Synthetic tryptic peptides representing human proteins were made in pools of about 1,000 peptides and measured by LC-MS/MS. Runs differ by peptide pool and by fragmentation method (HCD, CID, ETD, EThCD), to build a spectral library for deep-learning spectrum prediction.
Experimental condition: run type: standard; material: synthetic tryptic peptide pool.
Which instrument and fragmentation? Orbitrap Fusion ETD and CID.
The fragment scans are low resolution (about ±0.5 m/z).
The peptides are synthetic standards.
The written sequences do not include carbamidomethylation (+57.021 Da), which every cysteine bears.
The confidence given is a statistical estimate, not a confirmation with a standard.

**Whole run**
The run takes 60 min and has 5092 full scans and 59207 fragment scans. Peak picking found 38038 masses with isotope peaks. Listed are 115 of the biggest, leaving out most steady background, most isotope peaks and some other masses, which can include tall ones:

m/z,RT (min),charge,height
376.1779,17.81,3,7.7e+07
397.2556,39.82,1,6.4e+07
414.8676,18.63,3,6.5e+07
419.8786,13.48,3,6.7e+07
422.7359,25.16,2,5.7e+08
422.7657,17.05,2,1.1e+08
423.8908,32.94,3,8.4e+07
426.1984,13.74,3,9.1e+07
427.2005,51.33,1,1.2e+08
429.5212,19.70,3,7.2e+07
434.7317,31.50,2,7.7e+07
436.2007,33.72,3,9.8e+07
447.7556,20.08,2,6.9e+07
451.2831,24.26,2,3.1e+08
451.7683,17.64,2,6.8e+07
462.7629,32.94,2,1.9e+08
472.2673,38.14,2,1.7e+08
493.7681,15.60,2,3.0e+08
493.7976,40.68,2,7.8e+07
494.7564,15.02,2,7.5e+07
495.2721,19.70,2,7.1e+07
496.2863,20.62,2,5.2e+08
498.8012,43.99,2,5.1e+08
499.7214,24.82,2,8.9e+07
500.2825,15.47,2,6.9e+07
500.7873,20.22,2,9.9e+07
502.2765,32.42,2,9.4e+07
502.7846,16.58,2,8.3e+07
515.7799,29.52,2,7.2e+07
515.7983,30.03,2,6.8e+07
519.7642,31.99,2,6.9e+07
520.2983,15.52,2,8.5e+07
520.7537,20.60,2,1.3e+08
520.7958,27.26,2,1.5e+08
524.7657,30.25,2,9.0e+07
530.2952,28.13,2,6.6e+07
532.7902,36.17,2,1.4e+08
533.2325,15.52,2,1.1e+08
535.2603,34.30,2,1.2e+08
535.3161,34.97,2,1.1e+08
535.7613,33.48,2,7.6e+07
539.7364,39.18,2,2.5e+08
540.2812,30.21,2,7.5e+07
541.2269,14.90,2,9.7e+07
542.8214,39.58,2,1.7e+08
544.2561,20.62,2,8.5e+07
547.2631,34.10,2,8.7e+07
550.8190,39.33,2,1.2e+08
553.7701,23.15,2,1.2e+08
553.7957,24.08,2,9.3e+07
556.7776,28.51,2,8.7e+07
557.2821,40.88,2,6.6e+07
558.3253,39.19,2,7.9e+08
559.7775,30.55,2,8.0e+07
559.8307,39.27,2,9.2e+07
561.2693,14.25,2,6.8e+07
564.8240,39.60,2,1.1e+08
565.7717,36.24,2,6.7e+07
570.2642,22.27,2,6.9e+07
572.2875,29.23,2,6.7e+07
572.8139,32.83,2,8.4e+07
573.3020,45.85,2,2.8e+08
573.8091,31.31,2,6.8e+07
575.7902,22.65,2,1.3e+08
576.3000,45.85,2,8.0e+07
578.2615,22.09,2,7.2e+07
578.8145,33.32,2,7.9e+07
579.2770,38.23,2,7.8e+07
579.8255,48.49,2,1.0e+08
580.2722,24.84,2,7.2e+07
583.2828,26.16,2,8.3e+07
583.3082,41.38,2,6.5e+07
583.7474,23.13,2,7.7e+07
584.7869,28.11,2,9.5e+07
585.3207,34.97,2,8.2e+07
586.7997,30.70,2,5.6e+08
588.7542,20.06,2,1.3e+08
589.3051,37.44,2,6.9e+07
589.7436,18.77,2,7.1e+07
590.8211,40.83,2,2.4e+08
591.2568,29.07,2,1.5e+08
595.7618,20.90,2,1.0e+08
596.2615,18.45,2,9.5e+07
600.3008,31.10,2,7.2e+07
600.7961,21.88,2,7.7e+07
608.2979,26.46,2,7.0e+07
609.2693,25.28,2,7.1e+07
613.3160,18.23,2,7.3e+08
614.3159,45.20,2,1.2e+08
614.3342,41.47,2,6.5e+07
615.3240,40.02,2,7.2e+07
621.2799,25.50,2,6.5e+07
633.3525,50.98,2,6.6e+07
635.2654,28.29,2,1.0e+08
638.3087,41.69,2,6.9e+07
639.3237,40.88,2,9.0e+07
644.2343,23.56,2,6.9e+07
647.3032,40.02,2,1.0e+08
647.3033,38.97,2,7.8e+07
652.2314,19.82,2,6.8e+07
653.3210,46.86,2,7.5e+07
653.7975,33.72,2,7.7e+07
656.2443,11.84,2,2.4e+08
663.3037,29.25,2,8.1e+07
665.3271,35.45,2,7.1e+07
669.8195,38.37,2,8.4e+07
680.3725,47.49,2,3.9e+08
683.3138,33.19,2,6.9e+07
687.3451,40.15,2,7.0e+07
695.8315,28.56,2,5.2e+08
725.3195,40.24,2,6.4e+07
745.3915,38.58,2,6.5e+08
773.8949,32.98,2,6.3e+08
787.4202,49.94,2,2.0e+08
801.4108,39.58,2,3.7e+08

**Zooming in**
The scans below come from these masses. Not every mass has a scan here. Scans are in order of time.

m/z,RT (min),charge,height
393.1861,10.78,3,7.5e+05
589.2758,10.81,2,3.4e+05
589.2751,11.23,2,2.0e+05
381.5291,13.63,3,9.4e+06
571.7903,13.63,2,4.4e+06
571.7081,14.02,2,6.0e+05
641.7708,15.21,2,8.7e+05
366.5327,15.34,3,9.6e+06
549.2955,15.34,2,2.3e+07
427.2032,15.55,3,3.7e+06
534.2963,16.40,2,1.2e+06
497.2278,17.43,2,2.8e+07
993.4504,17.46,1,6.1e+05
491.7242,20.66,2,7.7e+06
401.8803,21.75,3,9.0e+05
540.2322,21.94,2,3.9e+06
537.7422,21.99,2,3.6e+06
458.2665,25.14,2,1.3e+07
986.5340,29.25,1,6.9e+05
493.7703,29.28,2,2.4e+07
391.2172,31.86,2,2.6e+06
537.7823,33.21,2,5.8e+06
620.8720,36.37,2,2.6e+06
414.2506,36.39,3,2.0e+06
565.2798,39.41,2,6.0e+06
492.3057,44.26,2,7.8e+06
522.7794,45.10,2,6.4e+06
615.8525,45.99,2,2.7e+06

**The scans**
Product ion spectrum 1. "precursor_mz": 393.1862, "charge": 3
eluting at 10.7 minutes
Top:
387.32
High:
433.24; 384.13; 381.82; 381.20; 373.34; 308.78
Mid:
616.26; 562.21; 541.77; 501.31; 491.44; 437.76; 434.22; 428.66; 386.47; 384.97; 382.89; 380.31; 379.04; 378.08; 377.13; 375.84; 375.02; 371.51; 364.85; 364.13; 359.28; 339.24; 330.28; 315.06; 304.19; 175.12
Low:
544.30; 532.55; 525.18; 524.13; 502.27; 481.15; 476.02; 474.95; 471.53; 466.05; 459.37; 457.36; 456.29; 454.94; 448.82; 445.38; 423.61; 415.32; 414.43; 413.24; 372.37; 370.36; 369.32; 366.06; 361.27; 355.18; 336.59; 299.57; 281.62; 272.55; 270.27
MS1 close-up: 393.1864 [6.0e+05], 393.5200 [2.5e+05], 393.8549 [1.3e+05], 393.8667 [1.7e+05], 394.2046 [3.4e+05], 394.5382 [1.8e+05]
Likeliest peptide: LRSGSDEEER
Est. probability: 99%
Interpreted peaks: 175.12 is y1 +R, 304.19 is y2 +E, 433.24 is y3 +E, 562.21 is y4 +E, 454.94 is y8++, 270.27 is b2 +LR, 501.31 is b5 +SGS, 616.26 is b6 +D, 308.78 is b6++, 373.34 is b7++ +E, 437.76 is b8++ +E, 544.30 is y4-H2O, 339.24 is b3-H2O or y5++, 387.32 is prec-H2O+++, 434.22 is y3 isotope

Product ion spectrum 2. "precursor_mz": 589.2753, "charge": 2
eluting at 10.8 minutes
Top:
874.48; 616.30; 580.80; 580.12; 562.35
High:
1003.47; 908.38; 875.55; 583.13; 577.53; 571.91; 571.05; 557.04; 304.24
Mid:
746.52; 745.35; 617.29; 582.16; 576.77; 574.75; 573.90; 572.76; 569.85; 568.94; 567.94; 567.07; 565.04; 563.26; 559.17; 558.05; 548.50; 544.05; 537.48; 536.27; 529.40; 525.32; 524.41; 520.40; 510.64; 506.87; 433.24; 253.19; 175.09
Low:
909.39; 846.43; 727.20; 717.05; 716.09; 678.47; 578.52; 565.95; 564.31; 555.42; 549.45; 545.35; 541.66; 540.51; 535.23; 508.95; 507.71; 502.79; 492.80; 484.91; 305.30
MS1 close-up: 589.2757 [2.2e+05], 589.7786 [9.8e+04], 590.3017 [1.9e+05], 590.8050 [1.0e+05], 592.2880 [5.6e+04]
The same neutral mass as scan 1, at another charge and at about the same time. The peaks in common include scan 1's b6, y1, y2, y3 and y4.
Likeliest peptide: LRSGSDEEER
Est. probability: 98%
Interpreted peaks: 175.09 is y1 +R, 304.24 is y2 +E, 433.24 is y3 +E, 562.35 is y4 +E, 908.38 is y8, 616.30 is b6, 745.35 is b7 +E, 874.48 is b8 +E, 1003.47 is b9 +E, 253.19 is b2-NH3, 846.43 is a8, 580.12 is prec-H2O++, 563.26 is y4 isotope, 617.29 is b6 isotope, 746.52 is b7 isotope, 875.55 is b8 isotope, 909.39 is y8 isotope

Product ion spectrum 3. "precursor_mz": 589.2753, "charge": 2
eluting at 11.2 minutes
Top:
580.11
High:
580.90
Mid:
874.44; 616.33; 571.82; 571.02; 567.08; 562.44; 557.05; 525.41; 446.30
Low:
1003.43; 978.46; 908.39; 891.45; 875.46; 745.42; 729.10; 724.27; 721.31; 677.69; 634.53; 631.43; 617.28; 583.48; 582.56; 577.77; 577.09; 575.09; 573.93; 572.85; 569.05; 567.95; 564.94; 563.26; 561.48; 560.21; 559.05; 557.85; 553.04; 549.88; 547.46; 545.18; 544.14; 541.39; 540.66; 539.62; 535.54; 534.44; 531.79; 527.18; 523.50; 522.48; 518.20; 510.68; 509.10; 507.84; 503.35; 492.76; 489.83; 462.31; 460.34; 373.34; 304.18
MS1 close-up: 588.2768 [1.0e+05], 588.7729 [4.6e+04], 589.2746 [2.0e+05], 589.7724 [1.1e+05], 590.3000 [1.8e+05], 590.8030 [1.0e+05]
Same precursor as scan 2 and at about the same time. Shared peaks include that scan's b6, b7, b8, b9, y2, y4 and y8.
Likeliest peptide: LRSGSDEEER
Est. probability: 98%
Interpreted peaks: 304.18 is y2 +ER, 562.44 is y4 +EE, 908.39 is y8, 616.33 is b6, 745.42 is b7 +E, 874.44 is b8 +E, 1003.43 is b9 +E, 580.11 is prec-H2O++, 563.26 is y4 isotope, 617.28 is b6 isotope, 875.46 is b8 isotope

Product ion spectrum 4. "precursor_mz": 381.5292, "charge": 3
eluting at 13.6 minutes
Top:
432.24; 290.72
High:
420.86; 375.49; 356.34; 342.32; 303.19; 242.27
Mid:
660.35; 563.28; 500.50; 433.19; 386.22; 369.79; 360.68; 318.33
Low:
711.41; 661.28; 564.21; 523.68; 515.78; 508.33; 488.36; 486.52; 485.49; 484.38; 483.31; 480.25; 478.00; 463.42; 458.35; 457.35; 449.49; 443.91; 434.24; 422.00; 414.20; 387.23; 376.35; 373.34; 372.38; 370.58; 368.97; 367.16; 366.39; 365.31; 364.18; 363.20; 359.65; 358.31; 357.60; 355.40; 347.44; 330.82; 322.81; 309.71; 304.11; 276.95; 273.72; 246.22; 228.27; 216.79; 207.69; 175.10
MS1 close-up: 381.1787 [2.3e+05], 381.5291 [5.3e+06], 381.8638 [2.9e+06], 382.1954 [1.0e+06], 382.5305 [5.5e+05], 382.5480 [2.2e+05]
Likeliest peptide: ARSAPPMEGAR
Est. probability: 99%
Interpreted peaks: 175.10 is y1 +R, 246.22 is y2 +A, 303.19 is y3 +G, 432.24 is y4 +E, 563.28 is y5 +M, 660.35 is y6 +P, 330.82 is y6++, 386.22 is b4, 483.31 is b5 +P, 242.27 is b5++, 290.72 is b6++ +P, 711.41 is b7 +M, 356.34 is b7++, 420.86 is b8++ +E, 375.49 is prec-H2O+++, 387.23 is b4 isotope, 433.19 is y4 isotope, 484.38 is b5 isotope, 564.21 is y5 isotope, 661.28 is y6 isotope

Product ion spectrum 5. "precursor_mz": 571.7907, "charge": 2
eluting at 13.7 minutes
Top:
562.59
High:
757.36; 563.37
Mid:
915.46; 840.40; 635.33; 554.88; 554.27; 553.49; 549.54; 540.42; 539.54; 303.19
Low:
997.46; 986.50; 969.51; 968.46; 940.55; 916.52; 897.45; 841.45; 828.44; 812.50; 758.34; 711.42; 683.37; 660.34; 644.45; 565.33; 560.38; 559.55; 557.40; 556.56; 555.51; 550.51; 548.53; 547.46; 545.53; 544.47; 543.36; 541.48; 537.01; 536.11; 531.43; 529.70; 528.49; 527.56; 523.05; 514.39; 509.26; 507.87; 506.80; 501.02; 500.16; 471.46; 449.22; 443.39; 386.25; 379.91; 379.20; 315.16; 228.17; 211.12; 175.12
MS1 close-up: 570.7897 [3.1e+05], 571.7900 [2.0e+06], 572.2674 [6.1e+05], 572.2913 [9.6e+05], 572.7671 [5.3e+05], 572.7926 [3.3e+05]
Same neutral mass as scan 4, in a different charge state and at about the same time. Recurring here: scan 4's b4, b7, y1, y3 and y6.
Likeliest peptide: ARSAPPMEGAR
Est. probability: 99%
Interpreted peaks: 175.12 is y1 +R, 303.19 is y3 +GA, 660.34 is y6 +PME, 757.36 is y7 +P, 379.20 is y7++, 828.44 is y8 +A, 915.46 is y9 +S, 315.16 is b3 +ARS, 386.25 is b4 +A, 711.42 is b7 +PPM, 840.40 is b8 +E, 968.46 is b10 +GA, 211.12 is b2-NH3, 683.37 is a7, 562.59 is prec-H2O++, 758.34 is y7 isotope, 841.45 is b8 isotope, 916.52 is y9 isotope, 969.51 is b10 isotope

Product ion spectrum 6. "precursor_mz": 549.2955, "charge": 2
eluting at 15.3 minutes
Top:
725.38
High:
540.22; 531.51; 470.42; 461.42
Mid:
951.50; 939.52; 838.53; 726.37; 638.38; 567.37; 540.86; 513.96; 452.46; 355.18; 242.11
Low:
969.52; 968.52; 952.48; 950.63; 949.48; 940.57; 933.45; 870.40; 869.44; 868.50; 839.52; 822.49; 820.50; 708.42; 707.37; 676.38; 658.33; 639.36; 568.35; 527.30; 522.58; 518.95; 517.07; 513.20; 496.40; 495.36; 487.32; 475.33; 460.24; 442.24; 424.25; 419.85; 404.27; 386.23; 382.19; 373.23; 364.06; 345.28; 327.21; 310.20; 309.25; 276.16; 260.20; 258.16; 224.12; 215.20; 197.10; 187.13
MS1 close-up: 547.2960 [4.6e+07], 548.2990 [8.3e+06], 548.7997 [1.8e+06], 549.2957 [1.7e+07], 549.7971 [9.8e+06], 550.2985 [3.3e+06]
Likeliest peptide: ASTISAYKEK
Est. probability: 99%
Interpreted peaks: 276.16 is y2 +EK, 404.27 is y3 +K, 567.37 is y4 +Y, 638.38 is y5 +A, 725.38 is y6 +S, 838.53 is y7 +I, 419.85 is y7++, 939.52 is y8 +T, 470.42 is y8++, 513.96 is y9++ +S, 260.20 is b3 +AST, 373.23 is b4 +I, 460.24 is b5 +S, 822.49 is b8 +AYK, 951.50 is b9 +E, 258.16 is y2-H2O, 386.23 is y3-H2O, 707.37 is y6-H2O, 820.50 is y7-H2O, 461.42 is y8-H2O++, 242.11 is b3-H2O, 355.18 is b4-H2O, 442.24 is b5-H2O, 513.20 is b6-H2O, 676.38 is b7-H2O, 933.45 is b9-H2O, 345.28 is a4, 540.22 is prec-H2O++, 568.35 is y4 isotope, 639.36 is y5 isotope, 726.37 is y6 isotope, 839.52 is y7 isotope, 940.57 is y8 isotope, 952.48 is b9 isotope

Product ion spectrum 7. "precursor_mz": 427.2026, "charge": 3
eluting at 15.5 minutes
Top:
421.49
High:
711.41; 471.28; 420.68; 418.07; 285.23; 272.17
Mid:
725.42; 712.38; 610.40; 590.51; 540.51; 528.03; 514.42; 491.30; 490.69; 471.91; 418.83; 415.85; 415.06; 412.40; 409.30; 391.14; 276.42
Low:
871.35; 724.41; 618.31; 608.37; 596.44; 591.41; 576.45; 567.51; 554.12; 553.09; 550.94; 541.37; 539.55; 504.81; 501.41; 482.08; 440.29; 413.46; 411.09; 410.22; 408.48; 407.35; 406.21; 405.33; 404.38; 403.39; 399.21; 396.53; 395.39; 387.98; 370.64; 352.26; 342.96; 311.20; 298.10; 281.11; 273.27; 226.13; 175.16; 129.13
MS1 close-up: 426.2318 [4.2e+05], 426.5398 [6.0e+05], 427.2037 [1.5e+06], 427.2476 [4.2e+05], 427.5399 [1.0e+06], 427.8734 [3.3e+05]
Likeliest peptide: [-17.0265]-QNLTRDCHPR
Est. probability: 99%
Interpreted peaks: 175.16 is y1 +R, 272.17 is y2 +P, 409.30 is y3 +H, 285.23 is y4++ +C, 342.96 is y5++ +D, 420.68 is y6++ +R, 471.28 is y7++ +T, 528.03 is y8++ +L, 226.13 is b2 +[-17.0265]-QN, 440.29 is b4 +LT, 596.44 is b5 +R, 711.41 is b6 +D, 871.35 is b7 +C, 504.81 is b8++ +H, 311.20 is a3, 421.49 is prec-H2O+++, 410.22 is y3 isotope, 712.38 is b6 isotope

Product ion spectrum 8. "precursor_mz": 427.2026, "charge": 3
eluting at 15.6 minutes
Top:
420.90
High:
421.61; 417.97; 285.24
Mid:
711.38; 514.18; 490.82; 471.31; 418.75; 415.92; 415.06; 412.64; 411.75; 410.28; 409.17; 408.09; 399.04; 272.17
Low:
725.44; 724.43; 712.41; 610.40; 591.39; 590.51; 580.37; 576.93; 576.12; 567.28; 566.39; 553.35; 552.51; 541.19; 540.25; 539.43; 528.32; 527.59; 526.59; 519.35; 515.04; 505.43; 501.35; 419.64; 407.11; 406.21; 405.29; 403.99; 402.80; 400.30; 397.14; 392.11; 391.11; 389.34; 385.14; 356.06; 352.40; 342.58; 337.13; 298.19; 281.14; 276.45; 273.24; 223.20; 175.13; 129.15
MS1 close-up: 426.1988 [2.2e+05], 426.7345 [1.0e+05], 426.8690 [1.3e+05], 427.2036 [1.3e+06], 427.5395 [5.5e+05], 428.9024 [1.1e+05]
Same precursor as scan 7 and at about the same time. The peaks in common include that scan's b6, y1, y2, y4++, y6++ and y7++.
Likeliest peptide: [-17.0265]-QNLTRDCHPR
Est. probability: 99%
Interpreted peaks: 175.13 is y1 +R, 272.17 is y2 +P, 285.24 is y4++ +CH, 420.90 is y6++ +RD, 471.31 is y7++ +T, 711.38 is b6, 553.35 is b9++ +CHP, 411.75 is y6-H2O++, 421.61 is prec-H2O+++, 712.41 is b6 isotope

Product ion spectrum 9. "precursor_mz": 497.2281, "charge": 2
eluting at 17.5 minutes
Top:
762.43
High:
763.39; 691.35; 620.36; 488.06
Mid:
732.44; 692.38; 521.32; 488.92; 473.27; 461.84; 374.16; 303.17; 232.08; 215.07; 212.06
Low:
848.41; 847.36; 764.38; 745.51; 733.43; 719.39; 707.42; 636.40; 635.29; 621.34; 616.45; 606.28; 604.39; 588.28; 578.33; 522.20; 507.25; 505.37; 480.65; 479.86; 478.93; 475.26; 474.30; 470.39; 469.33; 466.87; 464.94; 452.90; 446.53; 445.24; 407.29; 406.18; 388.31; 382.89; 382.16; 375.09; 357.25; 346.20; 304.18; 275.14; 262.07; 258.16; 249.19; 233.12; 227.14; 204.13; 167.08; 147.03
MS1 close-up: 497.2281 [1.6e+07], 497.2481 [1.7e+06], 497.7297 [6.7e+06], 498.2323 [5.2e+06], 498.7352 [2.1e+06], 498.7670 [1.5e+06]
Likeliest peptide: ACAAVDCVK
Est. probability: 99%
Interpreted peaks: 406.18 is y3 +CVK, 521.32 is y4 +D, 620.36 is y5 +V, 691.35 is y6 +A, 762.43 is y7 +A, 461.84 is y8++ +C, 232.08 is b2 +AC, 303.17 is b3 +A, 374.16 is b4 +A, 473.27 is b5 +V, 588.28 is b6 +D, 847.36 is b8 +CV, 388.31 is y3-H2O, 215.07 is b2-NH3, 204.13 is a2, 445.24 is a5, 488.06 is prec-H2O++, 375.09 is b4 isotope, 407.29 is y3 isotope, 474.30 is b5 isotope, 522.20 is y4 isotope, 621.34 is y5 isotope, 692.38 is y6 isotope, 763.39 is y7 isotope, 848.41 is b8 isotope

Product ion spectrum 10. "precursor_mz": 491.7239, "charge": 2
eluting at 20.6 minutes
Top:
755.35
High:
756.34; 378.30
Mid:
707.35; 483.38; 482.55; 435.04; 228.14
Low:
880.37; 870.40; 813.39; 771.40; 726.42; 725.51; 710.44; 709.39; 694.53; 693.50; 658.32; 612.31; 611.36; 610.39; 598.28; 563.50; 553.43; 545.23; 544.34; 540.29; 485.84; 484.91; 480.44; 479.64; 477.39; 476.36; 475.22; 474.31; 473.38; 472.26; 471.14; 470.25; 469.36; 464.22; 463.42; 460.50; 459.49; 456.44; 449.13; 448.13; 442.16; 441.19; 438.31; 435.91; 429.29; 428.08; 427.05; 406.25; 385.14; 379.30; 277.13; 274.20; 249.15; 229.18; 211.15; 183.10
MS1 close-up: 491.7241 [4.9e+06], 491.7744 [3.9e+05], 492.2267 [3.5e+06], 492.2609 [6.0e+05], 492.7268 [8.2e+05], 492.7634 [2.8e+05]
Likeliest peptide: INPICNDH
Est. probability: 99%
Interpreted peaks: 545.23 is y4, 658.32 is y5 +I, 755.35 is y6 +P, 378.30 is y6++, 435.04 is y7++ +N, 228.14 is b2 +IN, 438.31 is b4 +PI, 211.15 is b2-NH3, 482.55 is prec-H2O++, 756.34 is y6 isotope

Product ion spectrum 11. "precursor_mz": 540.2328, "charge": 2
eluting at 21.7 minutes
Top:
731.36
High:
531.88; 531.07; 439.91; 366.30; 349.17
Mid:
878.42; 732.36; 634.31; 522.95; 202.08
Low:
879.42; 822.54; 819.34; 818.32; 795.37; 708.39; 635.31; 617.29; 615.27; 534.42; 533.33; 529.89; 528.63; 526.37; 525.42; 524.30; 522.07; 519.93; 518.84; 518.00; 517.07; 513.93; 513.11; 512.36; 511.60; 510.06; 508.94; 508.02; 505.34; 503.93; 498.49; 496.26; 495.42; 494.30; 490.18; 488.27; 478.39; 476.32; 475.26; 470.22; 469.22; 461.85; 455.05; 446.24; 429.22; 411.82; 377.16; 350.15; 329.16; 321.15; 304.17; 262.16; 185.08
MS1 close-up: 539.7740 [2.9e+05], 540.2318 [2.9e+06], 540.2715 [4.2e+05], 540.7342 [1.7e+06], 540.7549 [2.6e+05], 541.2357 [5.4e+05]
Likeliest peptide: SNFPPCDSR
Est. probability: 99%
Interpreted peaks: 262.16 is y2 +SR, 377.16 is y3 +D, 634.31 is y5 +PC, 731.36 is y6 +P, 366.30 is y6++, 878.42 is y7 +F, 439.91 is y7++, 202.08 is b2 +SN, 349.17 is b3 +F, 446.24 is b4 +P, 818.32 is b7 +PCD, 617.29 is y5-NH3, 185.08 is b2-NH3, 429.22 is b4-NH3, 321.15 is a3, 531.07 is prec-H2O++, 350.15 is b3 isotope, 635.31 is y5 isotope, 732.36 is y6 isotope, 819.34 is b7 isotope, 879.42 is y7 isotope

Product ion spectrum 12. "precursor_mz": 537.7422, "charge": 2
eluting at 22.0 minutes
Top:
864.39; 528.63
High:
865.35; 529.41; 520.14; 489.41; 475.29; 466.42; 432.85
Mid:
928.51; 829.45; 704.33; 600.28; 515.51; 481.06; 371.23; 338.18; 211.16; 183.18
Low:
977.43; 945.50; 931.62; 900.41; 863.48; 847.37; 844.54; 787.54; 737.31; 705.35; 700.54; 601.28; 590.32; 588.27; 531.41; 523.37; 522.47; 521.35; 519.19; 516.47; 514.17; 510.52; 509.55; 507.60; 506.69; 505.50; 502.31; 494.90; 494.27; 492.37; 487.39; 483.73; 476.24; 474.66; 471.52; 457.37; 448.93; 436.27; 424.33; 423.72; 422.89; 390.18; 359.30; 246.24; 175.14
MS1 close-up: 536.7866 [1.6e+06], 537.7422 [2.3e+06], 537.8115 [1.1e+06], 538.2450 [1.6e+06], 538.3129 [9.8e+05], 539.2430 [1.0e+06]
Likeliest peptide: PICNDHYR
Est. probability: 99%
Interpreted peaks: 175.14 is y1 +R, 338.18 is y2 +Y, 475.29 is y3 +H, 590.32 is y4 +D, 704.33 is y5 +N, 864.39 is y6 +C, 432.85 is y6++, 977.43 is y7 +I, 489.41 is y7++, 211.16 is b2 +PI, 371.23 is b3 +C, 600.28 is b5 +ND, 737.31 is b6 +H, 900.41 is b7 +Y, 847.37 is y6-NH3, 183.18 is a2, 528.63 is prec-H2O++, 476.24 is y3 isotope, 601.28 is b5 isotope, 705.35 is y5 isotope, 865.35 is y6 isotope

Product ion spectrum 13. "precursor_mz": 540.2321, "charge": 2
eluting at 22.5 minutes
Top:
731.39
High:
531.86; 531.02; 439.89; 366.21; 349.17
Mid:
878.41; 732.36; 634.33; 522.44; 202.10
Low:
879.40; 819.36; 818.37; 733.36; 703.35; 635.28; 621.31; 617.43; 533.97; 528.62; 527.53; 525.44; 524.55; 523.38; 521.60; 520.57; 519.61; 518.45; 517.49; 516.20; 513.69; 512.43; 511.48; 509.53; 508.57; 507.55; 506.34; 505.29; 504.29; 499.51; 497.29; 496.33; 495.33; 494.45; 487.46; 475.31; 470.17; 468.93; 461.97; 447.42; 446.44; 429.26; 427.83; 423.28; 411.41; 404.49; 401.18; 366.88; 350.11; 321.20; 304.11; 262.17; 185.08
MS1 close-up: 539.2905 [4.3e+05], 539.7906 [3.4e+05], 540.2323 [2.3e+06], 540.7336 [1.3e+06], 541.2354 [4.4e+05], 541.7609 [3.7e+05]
The same precursor as scan 11. Recurring here: that scan's b3, b7, y2, y5, y6, y6++, y7 and y7++.
Likeliest peptide: SNFPPCDSR
Est. probability: 99%
Interpreted peaks: 262.17 is y2 +SR, 634.33 is y5 +PCD, 731.39 is y6 +P, 366.21 is y6++, 878.41 is y7 +F, 439.89 is y7++, 202.10 is b2 +SN, 349.17 is b3 +F, 703.35 is b6 +PPC, 818.37 is b7 +D, 185.08 is b2-NH3, 429.26 is b4-NH3, 321.20 is a3, 531.02 is prec-H2O++, 350.11 is b3 isotope, 635.28 is y5 isotope, 732.36 is y6 isotope, 819.36 is b7 isotope, 879.40 is y7 isotope

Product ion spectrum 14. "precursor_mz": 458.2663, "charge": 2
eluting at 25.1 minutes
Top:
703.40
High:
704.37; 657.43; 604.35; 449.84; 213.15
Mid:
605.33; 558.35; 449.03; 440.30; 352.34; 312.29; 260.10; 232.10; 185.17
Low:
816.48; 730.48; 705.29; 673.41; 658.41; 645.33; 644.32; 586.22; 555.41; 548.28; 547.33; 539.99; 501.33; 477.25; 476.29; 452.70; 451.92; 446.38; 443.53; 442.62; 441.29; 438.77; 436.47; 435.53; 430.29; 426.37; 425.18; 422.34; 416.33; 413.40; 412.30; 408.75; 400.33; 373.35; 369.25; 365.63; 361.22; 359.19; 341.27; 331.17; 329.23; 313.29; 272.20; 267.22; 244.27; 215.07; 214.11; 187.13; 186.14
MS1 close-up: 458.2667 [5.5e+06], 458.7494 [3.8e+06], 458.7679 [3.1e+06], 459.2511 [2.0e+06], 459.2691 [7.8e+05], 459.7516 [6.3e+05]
Likeliest peptide: VLVGADSVR
Est. probability: 99%
Interpreted peaks: 361.22 is y3 +SVR, 476.29 is y4 +D, 547.33 is y5 +A, 604.35 is y6 +G, 703.40 is y7 +V, 352.34 is y7++, 408.75 is y8++ +L, 213.15 is b2 +VL, 312.29 is b3 +V, 369.25 is b4 +G, 440.30 is b5 +A, 185.17 is a2, 341.27 is a4, 441.29 is b5 isotope, 477.25 is y4 isotope, 548.28 is y5 isotope, 605.33 is y6 isotope, 704.37 is y7 isotope

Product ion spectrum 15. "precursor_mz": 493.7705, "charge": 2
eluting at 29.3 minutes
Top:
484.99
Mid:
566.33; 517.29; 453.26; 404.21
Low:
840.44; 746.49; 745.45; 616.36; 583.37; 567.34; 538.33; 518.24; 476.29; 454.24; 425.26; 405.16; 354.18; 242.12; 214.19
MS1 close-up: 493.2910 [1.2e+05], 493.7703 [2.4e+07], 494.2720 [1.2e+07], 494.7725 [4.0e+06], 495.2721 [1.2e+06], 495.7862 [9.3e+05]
Likeliest peptide: QIEVIPCK
Est. probability: 99%
Interpreted peaks: 404.21 is y3 +PCK, 517.29 is y4 +I, 616.36 is y5 +V, 745.45 is y6 +E, 242.12 is b2 +QI, 583.37 is b5 +EVI, 354.18 is b3-NH3, 453.26 is b4-NH3, 566.33 is b5-NH3, 214.19 is a2, 484.99 is prec-H2O++, 405.16 is y3 isotope, 454.24 is b4-NH3 isotope, 518.24 is y4 isotope, 567.34 is b5-NH3 isotope, 746.49 is y6 isotope

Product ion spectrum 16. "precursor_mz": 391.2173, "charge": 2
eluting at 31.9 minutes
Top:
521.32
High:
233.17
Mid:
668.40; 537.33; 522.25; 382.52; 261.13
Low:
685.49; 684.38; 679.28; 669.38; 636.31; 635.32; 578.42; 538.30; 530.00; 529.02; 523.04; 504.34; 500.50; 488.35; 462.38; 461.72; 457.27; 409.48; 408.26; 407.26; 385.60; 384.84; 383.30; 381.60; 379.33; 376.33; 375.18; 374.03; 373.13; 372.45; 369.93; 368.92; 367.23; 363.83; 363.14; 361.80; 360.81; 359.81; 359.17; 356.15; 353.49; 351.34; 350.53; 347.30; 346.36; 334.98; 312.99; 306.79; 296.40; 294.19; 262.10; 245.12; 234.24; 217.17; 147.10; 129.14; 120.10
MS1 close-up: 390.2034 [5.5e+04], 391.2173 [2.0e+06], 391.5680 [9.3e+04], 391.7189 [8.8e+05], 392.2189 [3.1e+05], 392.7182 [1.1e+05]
Likeliest peptide: LMYIGGK
Est. probability: 99%
Interpreted peaks: 147.10 is y1 +K, 261.13 is y3 +GG, 537.33 is y5 +YI, 668.40 is y6 +M, 245.12 is b2 +LM, 521.32 is b4 +YI, 578.42 is b5 +G, 635.32 is b6 +G, 129.14 is y1-H2O, 217.17 is a2, 382.52 is prec-H2O++, 522.25 is b4 isotope, 538.30 is y5 isotope, 669.38 is y6 isotope

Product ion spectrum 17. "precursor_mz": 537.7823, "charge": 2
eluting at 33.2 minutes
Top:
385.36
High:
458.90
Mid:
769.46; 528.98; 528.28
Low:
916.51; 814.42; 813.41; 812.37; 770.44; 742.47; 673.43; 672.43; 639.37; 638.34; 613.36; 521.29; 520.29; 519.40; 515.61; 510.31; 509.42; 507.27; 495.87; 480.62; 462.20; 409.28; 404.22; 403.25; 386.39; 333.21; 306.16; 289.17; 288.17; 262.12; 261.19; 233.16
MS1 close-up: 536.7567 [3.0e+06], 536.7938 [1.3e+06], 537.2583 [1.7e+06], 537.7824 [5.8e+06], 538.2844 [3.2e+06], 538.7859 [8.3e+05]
Likeliest peptide: ASFPPLETGR
Est. probability: 99%
Interpreted peaks: 672.43 is y6, 769.46 is y7 +P, 385.36 is y7++, 458.90 is y8++ +F, 742.47 is b7, 288.17 is b3-H2O, 528.98 is prec-H2O++, 673.43 is y6 isotope, 770.44 is y7 isotope

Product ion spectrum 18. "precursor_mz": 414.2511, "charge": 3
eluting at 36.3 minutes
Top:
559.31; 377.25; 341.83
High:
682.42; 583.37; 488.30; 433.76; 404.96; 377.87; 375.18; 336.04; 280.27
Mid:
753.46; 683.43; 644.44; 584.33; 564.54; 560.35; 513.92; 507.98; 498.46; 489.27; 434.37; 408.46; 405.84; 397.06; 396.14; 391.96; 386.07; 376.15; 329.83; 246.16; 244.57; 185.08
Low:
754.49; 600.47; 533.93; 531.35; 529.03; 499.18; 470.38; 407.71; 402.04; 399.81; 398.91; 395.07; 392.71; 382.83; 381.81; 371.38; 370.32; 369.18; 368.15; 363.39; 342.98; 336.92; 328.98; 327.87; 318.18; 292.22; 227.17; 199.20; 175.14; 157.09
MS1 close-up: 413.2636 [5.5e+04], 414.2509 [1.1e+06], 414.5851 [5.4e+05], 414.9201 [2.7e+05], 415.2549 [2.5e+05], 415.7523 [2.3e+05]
Likeliest peptide: RLAELVALEAR
Est. probability: 99%
Interpreted peaks: 175.14 is y1 +R, 246.16 is y2 +A, 375.18 is y3 +E, 488.30 is y4 +L, 559.31 is y5 +A, 280.27 is y5++, 329.83 is y6++ +V, 583.37 is b5, 292.22 is b5++, 682.42 is b6 +V, 341.83 is b6++, 753.46 is b7 +A, 377.25 is b7++, 433.76 is b8++ +L, 498.46 is b9++ +E, 157.09 is y1-H2O, 408.46 is prec-H2O+++, 376.15 is y3 isotope, 489.27 is y4 isotope, 560.35 is y5 isotope, 584.33 is b5 isotope, 683.43 is b6 isotope

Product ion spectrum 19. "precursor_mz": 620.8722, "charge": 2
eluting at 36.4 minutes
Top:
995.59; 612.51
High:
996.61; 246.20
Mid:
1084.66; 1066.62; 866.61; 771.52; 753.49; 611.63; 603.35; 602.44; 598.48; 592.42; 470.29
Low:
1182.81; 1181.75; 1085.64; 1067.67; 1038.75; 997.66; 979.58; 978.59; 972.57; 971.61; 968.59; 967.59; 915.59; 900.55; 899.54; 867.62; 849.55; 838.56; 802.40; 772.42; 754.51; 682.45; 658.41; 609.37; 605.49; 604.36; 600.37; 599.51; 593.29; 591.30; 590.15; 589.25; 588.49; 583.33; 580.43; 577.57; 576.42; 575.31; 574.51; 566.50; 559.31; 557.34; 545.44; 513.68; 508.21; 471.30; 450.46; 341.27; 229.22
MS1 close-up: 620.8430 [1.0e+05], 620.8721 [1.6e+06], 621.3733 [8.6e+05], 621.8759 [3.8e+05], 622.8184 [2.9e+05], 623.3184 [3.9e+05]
The same neutral mass as scan 18, in a different charge state and at about the same time. The peaks in common include scan 18's b5, b6, b7, y2 and y5.
Likeliest peptide: RLAELVALEAR
Est. probability: 99%
Interpreted peaks: 246.20 is y2 +AR, 559.31 is y5 +ALE, 658.41 is y6 +V, 771.52 is y7 +L, 900.55 is y8 +E, 971.61 is y9 +A, 1084.66 is y10 +L, 341.27 is b3 +RLA, 470.29 is b4 +E, 583.33 is b5 +L, 682.45 is b6 +V, 753.49 is b7 +A, 866.61 is b8 +L, 995.59 is b9 +E, 1066.62 is b10 +A, 229.22 is y2-NH3, 849.55 is b8-NH3, 978.59 is b9-NH3, 838.56 is a8, 967.59 is a9, 611.63 is prec-H2O++, 772.42 is y7 isotope, 867.62 is b8 isotope, 972.57 is y9 isotope, 979.58 is b9-NH3 isotope, 996.61 is b9 isotope, 1085.64 is y10 isotope

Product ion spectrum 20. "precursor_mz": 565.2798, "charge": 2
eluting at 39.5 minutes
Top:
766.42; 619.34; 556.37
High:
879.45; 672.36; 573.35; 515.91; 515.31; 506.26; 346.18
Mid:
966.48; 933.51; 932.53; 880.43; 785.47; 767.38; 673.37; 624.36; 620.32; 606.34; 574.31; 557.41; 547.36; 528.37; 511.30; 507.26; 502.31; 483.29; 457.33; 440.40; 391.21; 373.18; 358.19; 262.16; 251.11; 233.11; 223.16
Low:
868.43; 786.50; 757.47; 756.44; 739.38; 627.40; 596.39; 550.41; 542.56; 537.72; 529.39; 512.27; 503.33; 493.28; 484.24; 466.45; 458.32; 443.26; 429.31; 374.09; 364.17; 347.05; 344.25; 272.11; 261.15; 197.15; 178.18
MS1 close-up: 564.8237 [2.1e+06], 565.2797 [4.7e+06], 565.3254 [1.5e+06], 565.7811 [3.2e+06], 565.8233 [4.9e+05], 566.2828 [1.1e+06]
Likeliest peptide: YSLFLDESR
Est. probability: 99%
Interpreted peaks: 262.16 is y2 +SR, 391.21 is y3 +E, 506.26 is y4 +D, 619.34 is y5 +L, 766.42 is y6 +F, 879.45 is y7 +L, 440.40 is y7++, 966.48 is y8 +S, 251.11 is b2 +YS, 364.17 is b3 +L, 511.30 is b4 +F, 624.36 is b5 +L, 739.38 is b6 +D, 868.43 is b7 +E, 373.18 is y3-H2O, 233.11 is b2-H2O, 346.18 is b3-H2O, 493.28 is b4-H2O, 606.34 is b5-H2O, 223.16 is a2, 483.29 is a4, 596.39 is a5, 556.37 is prec-H2O++, 374.09 is y3-H2O isotope, 507.26 is y4 isotope, 512.27 is b4 isotope, 620.32 is y5 isotope, 767.38 is y6 isotope, 880.43 is y7 isotope

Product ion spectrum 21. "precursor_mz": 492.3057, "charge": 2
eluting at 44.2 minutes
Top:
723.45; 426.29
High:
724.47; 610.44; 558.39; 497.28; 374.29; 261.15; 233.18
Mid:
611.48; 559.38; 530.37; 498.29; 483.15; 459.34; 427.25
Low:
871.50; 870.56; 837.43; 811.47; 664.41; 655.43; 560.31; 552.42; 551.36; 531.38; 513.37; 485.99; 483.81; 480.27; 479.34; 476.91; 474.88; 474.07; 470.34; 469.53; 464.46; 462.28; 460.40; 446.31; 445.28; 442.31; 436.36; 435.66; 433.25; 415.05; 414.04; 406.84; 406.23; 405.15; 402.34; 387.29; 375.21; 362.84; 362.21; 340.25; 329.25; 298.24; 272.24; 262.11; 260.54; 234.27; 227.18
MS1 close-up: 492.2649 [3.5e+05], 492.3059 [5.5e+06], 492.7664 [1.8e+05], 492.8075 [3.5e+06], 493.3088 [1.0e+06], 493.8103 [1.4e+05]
Likeliest peptide: LFLLAPGPR
Est. probability: 99%
Interpreted peaks: 329.25 is y3 +GPR, 426.29 is y4 +P, 497.28 is y5 +A, 610.44 is y6 +L, 723.45 is y7 +L, 362.21 is y7++, 261.15 is b2 +LF, 374.29 is b3 +L, 558.39 is b5 +LA, 479.34 is y5-H2O, 233.18 is a2, 459.34 is a4, 530.37 is a5, 483.15 is prec-H2O++, 375.21 is b3 isotope, 427.25 is y4 isotope, 498.29 is y5 isotope, 559.38 is b5 isotope, 611.48 is y6 isotope, 724.47 is y7 isotope

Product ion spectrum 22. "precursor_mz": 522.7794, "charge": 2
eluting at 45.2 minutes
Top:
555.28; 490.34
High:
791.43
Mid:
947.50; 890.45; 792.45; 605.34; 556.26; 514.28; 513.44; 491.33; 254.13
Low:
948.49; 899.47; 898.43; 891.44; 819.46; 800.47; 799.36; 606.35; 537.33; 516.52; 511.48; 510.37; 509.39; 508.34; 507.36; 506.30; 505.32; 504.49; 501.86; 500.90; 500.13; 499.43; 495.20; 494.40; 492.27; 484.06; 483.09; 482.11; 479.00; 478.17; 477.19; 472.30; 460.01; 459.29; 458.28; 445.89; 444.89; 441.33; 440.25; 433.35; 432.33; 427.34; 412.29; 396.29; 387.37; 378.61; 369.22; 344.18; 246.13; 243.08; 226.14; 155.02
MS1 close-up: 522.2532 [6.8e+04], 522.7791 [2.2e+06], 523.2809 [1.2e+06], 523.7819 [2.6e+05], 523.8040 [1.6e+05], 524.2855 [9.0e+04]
Likeliest peptide: PGVWDPFVK
Est. probability: 99%
Interpreted peaks: 246.13 is y2 +VK, 490.34 is y4 +PF, 605.34 is y5 +D, 791.43 is y6 +W, 396.29 is y6++, 890.45 is y7 +V, 445.89 is y7++, 947.50 is y8 +G, 155.02 is b2 +PG, 254.13 is b3 +V, 440.25 is b4 +W, 555.28 is b5 +D, 799.36 is b7 +PF, 898.43 is b8 +V, 537.33 is b5-H2O, 226.14 is a3, 412.29 is a4, 513.44 is prec-H2O++, 441.33 is b4 isotope, 491.33 is y4 isotope, 556.26 is b5 isotope, 606.35 is y5 isotope, 792.45 is y6 isotope, 800.47 is b7 isotope, 891.44 is y7 isotope, 899.47 is b8 isotope, 948.49 is y8 isotope

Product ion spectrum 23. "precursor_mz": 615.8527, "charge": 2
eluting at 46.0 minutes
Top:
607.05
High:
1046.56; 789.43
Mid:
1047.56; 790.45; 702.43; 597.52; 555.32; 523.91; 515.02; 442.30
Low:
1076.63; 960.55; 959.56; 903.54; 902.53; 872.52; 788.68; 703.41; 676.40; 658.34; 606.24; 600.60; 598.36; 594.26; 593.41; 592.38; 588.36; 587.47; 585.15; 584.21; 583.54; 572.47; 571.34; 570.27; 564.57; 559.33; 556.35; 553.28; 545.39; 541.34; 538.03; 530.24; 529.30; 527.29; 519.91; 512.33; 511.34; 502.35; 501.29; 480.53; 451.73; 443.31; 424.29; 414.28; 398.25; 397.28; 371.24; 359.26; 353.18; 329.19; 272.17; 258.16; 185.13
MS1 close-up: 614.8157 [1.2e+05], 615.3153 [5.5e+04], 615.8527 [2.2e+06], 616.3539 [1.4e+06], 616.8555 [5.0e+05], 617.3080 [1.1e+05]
Likeliest peptide: KEALLTM[+15.9949]RPR
Est. probability: 50%
Runners-up: something unlisted 50%
Interpreted peaks: 272.17 is y2 +PR, 676.40 is y5 +TM[+15.9949]R, 789.43 is y6 +L, 902.53 is y7 +L, 258.16 is b2 +KE, 329.19 is b3 +A, 442.30 is b4 +L, 555.32 is b5 +L, 959.56 is b8 +TM[+15.9949]R, 658.34 is y5-H2O, 424.29 is b4-H2O, 414.28 is a4, 607.05 is prec-H2O++, 443.31 is b4 isotope, 556.35 is b5 isotope, 790.45 is y6 isotope, 903.54 is y7 isotope, 960.55 is b8 isotope

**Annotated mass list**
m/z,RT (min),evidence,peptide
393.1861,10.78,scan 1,LRSGSDEEER
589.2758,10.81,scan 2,LRSGSDEEER
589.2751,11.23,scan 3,LRSGSDEEER
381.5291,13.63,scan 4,ARSAPPMEGAR
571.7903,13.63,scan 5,ARSAPPMEGAR
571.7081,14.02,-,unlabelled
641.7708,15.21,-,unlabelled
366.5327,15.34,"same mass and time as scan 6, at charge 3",ASTISAYKEK
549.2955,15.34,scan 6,ASTISAYKEK
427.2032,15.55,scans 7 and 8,[-17.0265]-QNLTRDCHPR
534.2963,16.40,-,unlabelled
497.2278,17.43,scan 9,ACAAVDCVK
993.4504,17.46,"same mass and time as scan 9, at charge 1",ACAAVDCVK
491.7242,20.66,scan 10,INPICNDH
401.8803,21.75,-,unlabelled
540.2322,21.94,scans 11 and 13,SNFPPCDSR
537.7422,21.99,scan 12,PICNDHYR
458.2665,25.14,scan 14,VLVGADSVR
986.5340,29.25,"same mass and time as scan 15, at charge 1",QIEVIPCK
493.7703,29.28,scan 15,QIEVIPCK
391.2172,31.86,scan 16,LMYIGGK
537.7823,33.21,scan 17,ASFPPLETGR
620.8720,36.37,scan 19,RLAELVALEAR
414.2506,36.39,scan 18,RLAELVALEAR
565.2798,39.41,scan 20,YSLFLDESR
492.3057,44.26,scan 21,LFLLAPGPR
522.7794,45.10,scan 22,PGVWDPFVK
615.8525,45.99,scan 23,KEALLTM[+15.9949]RPR (uncertain)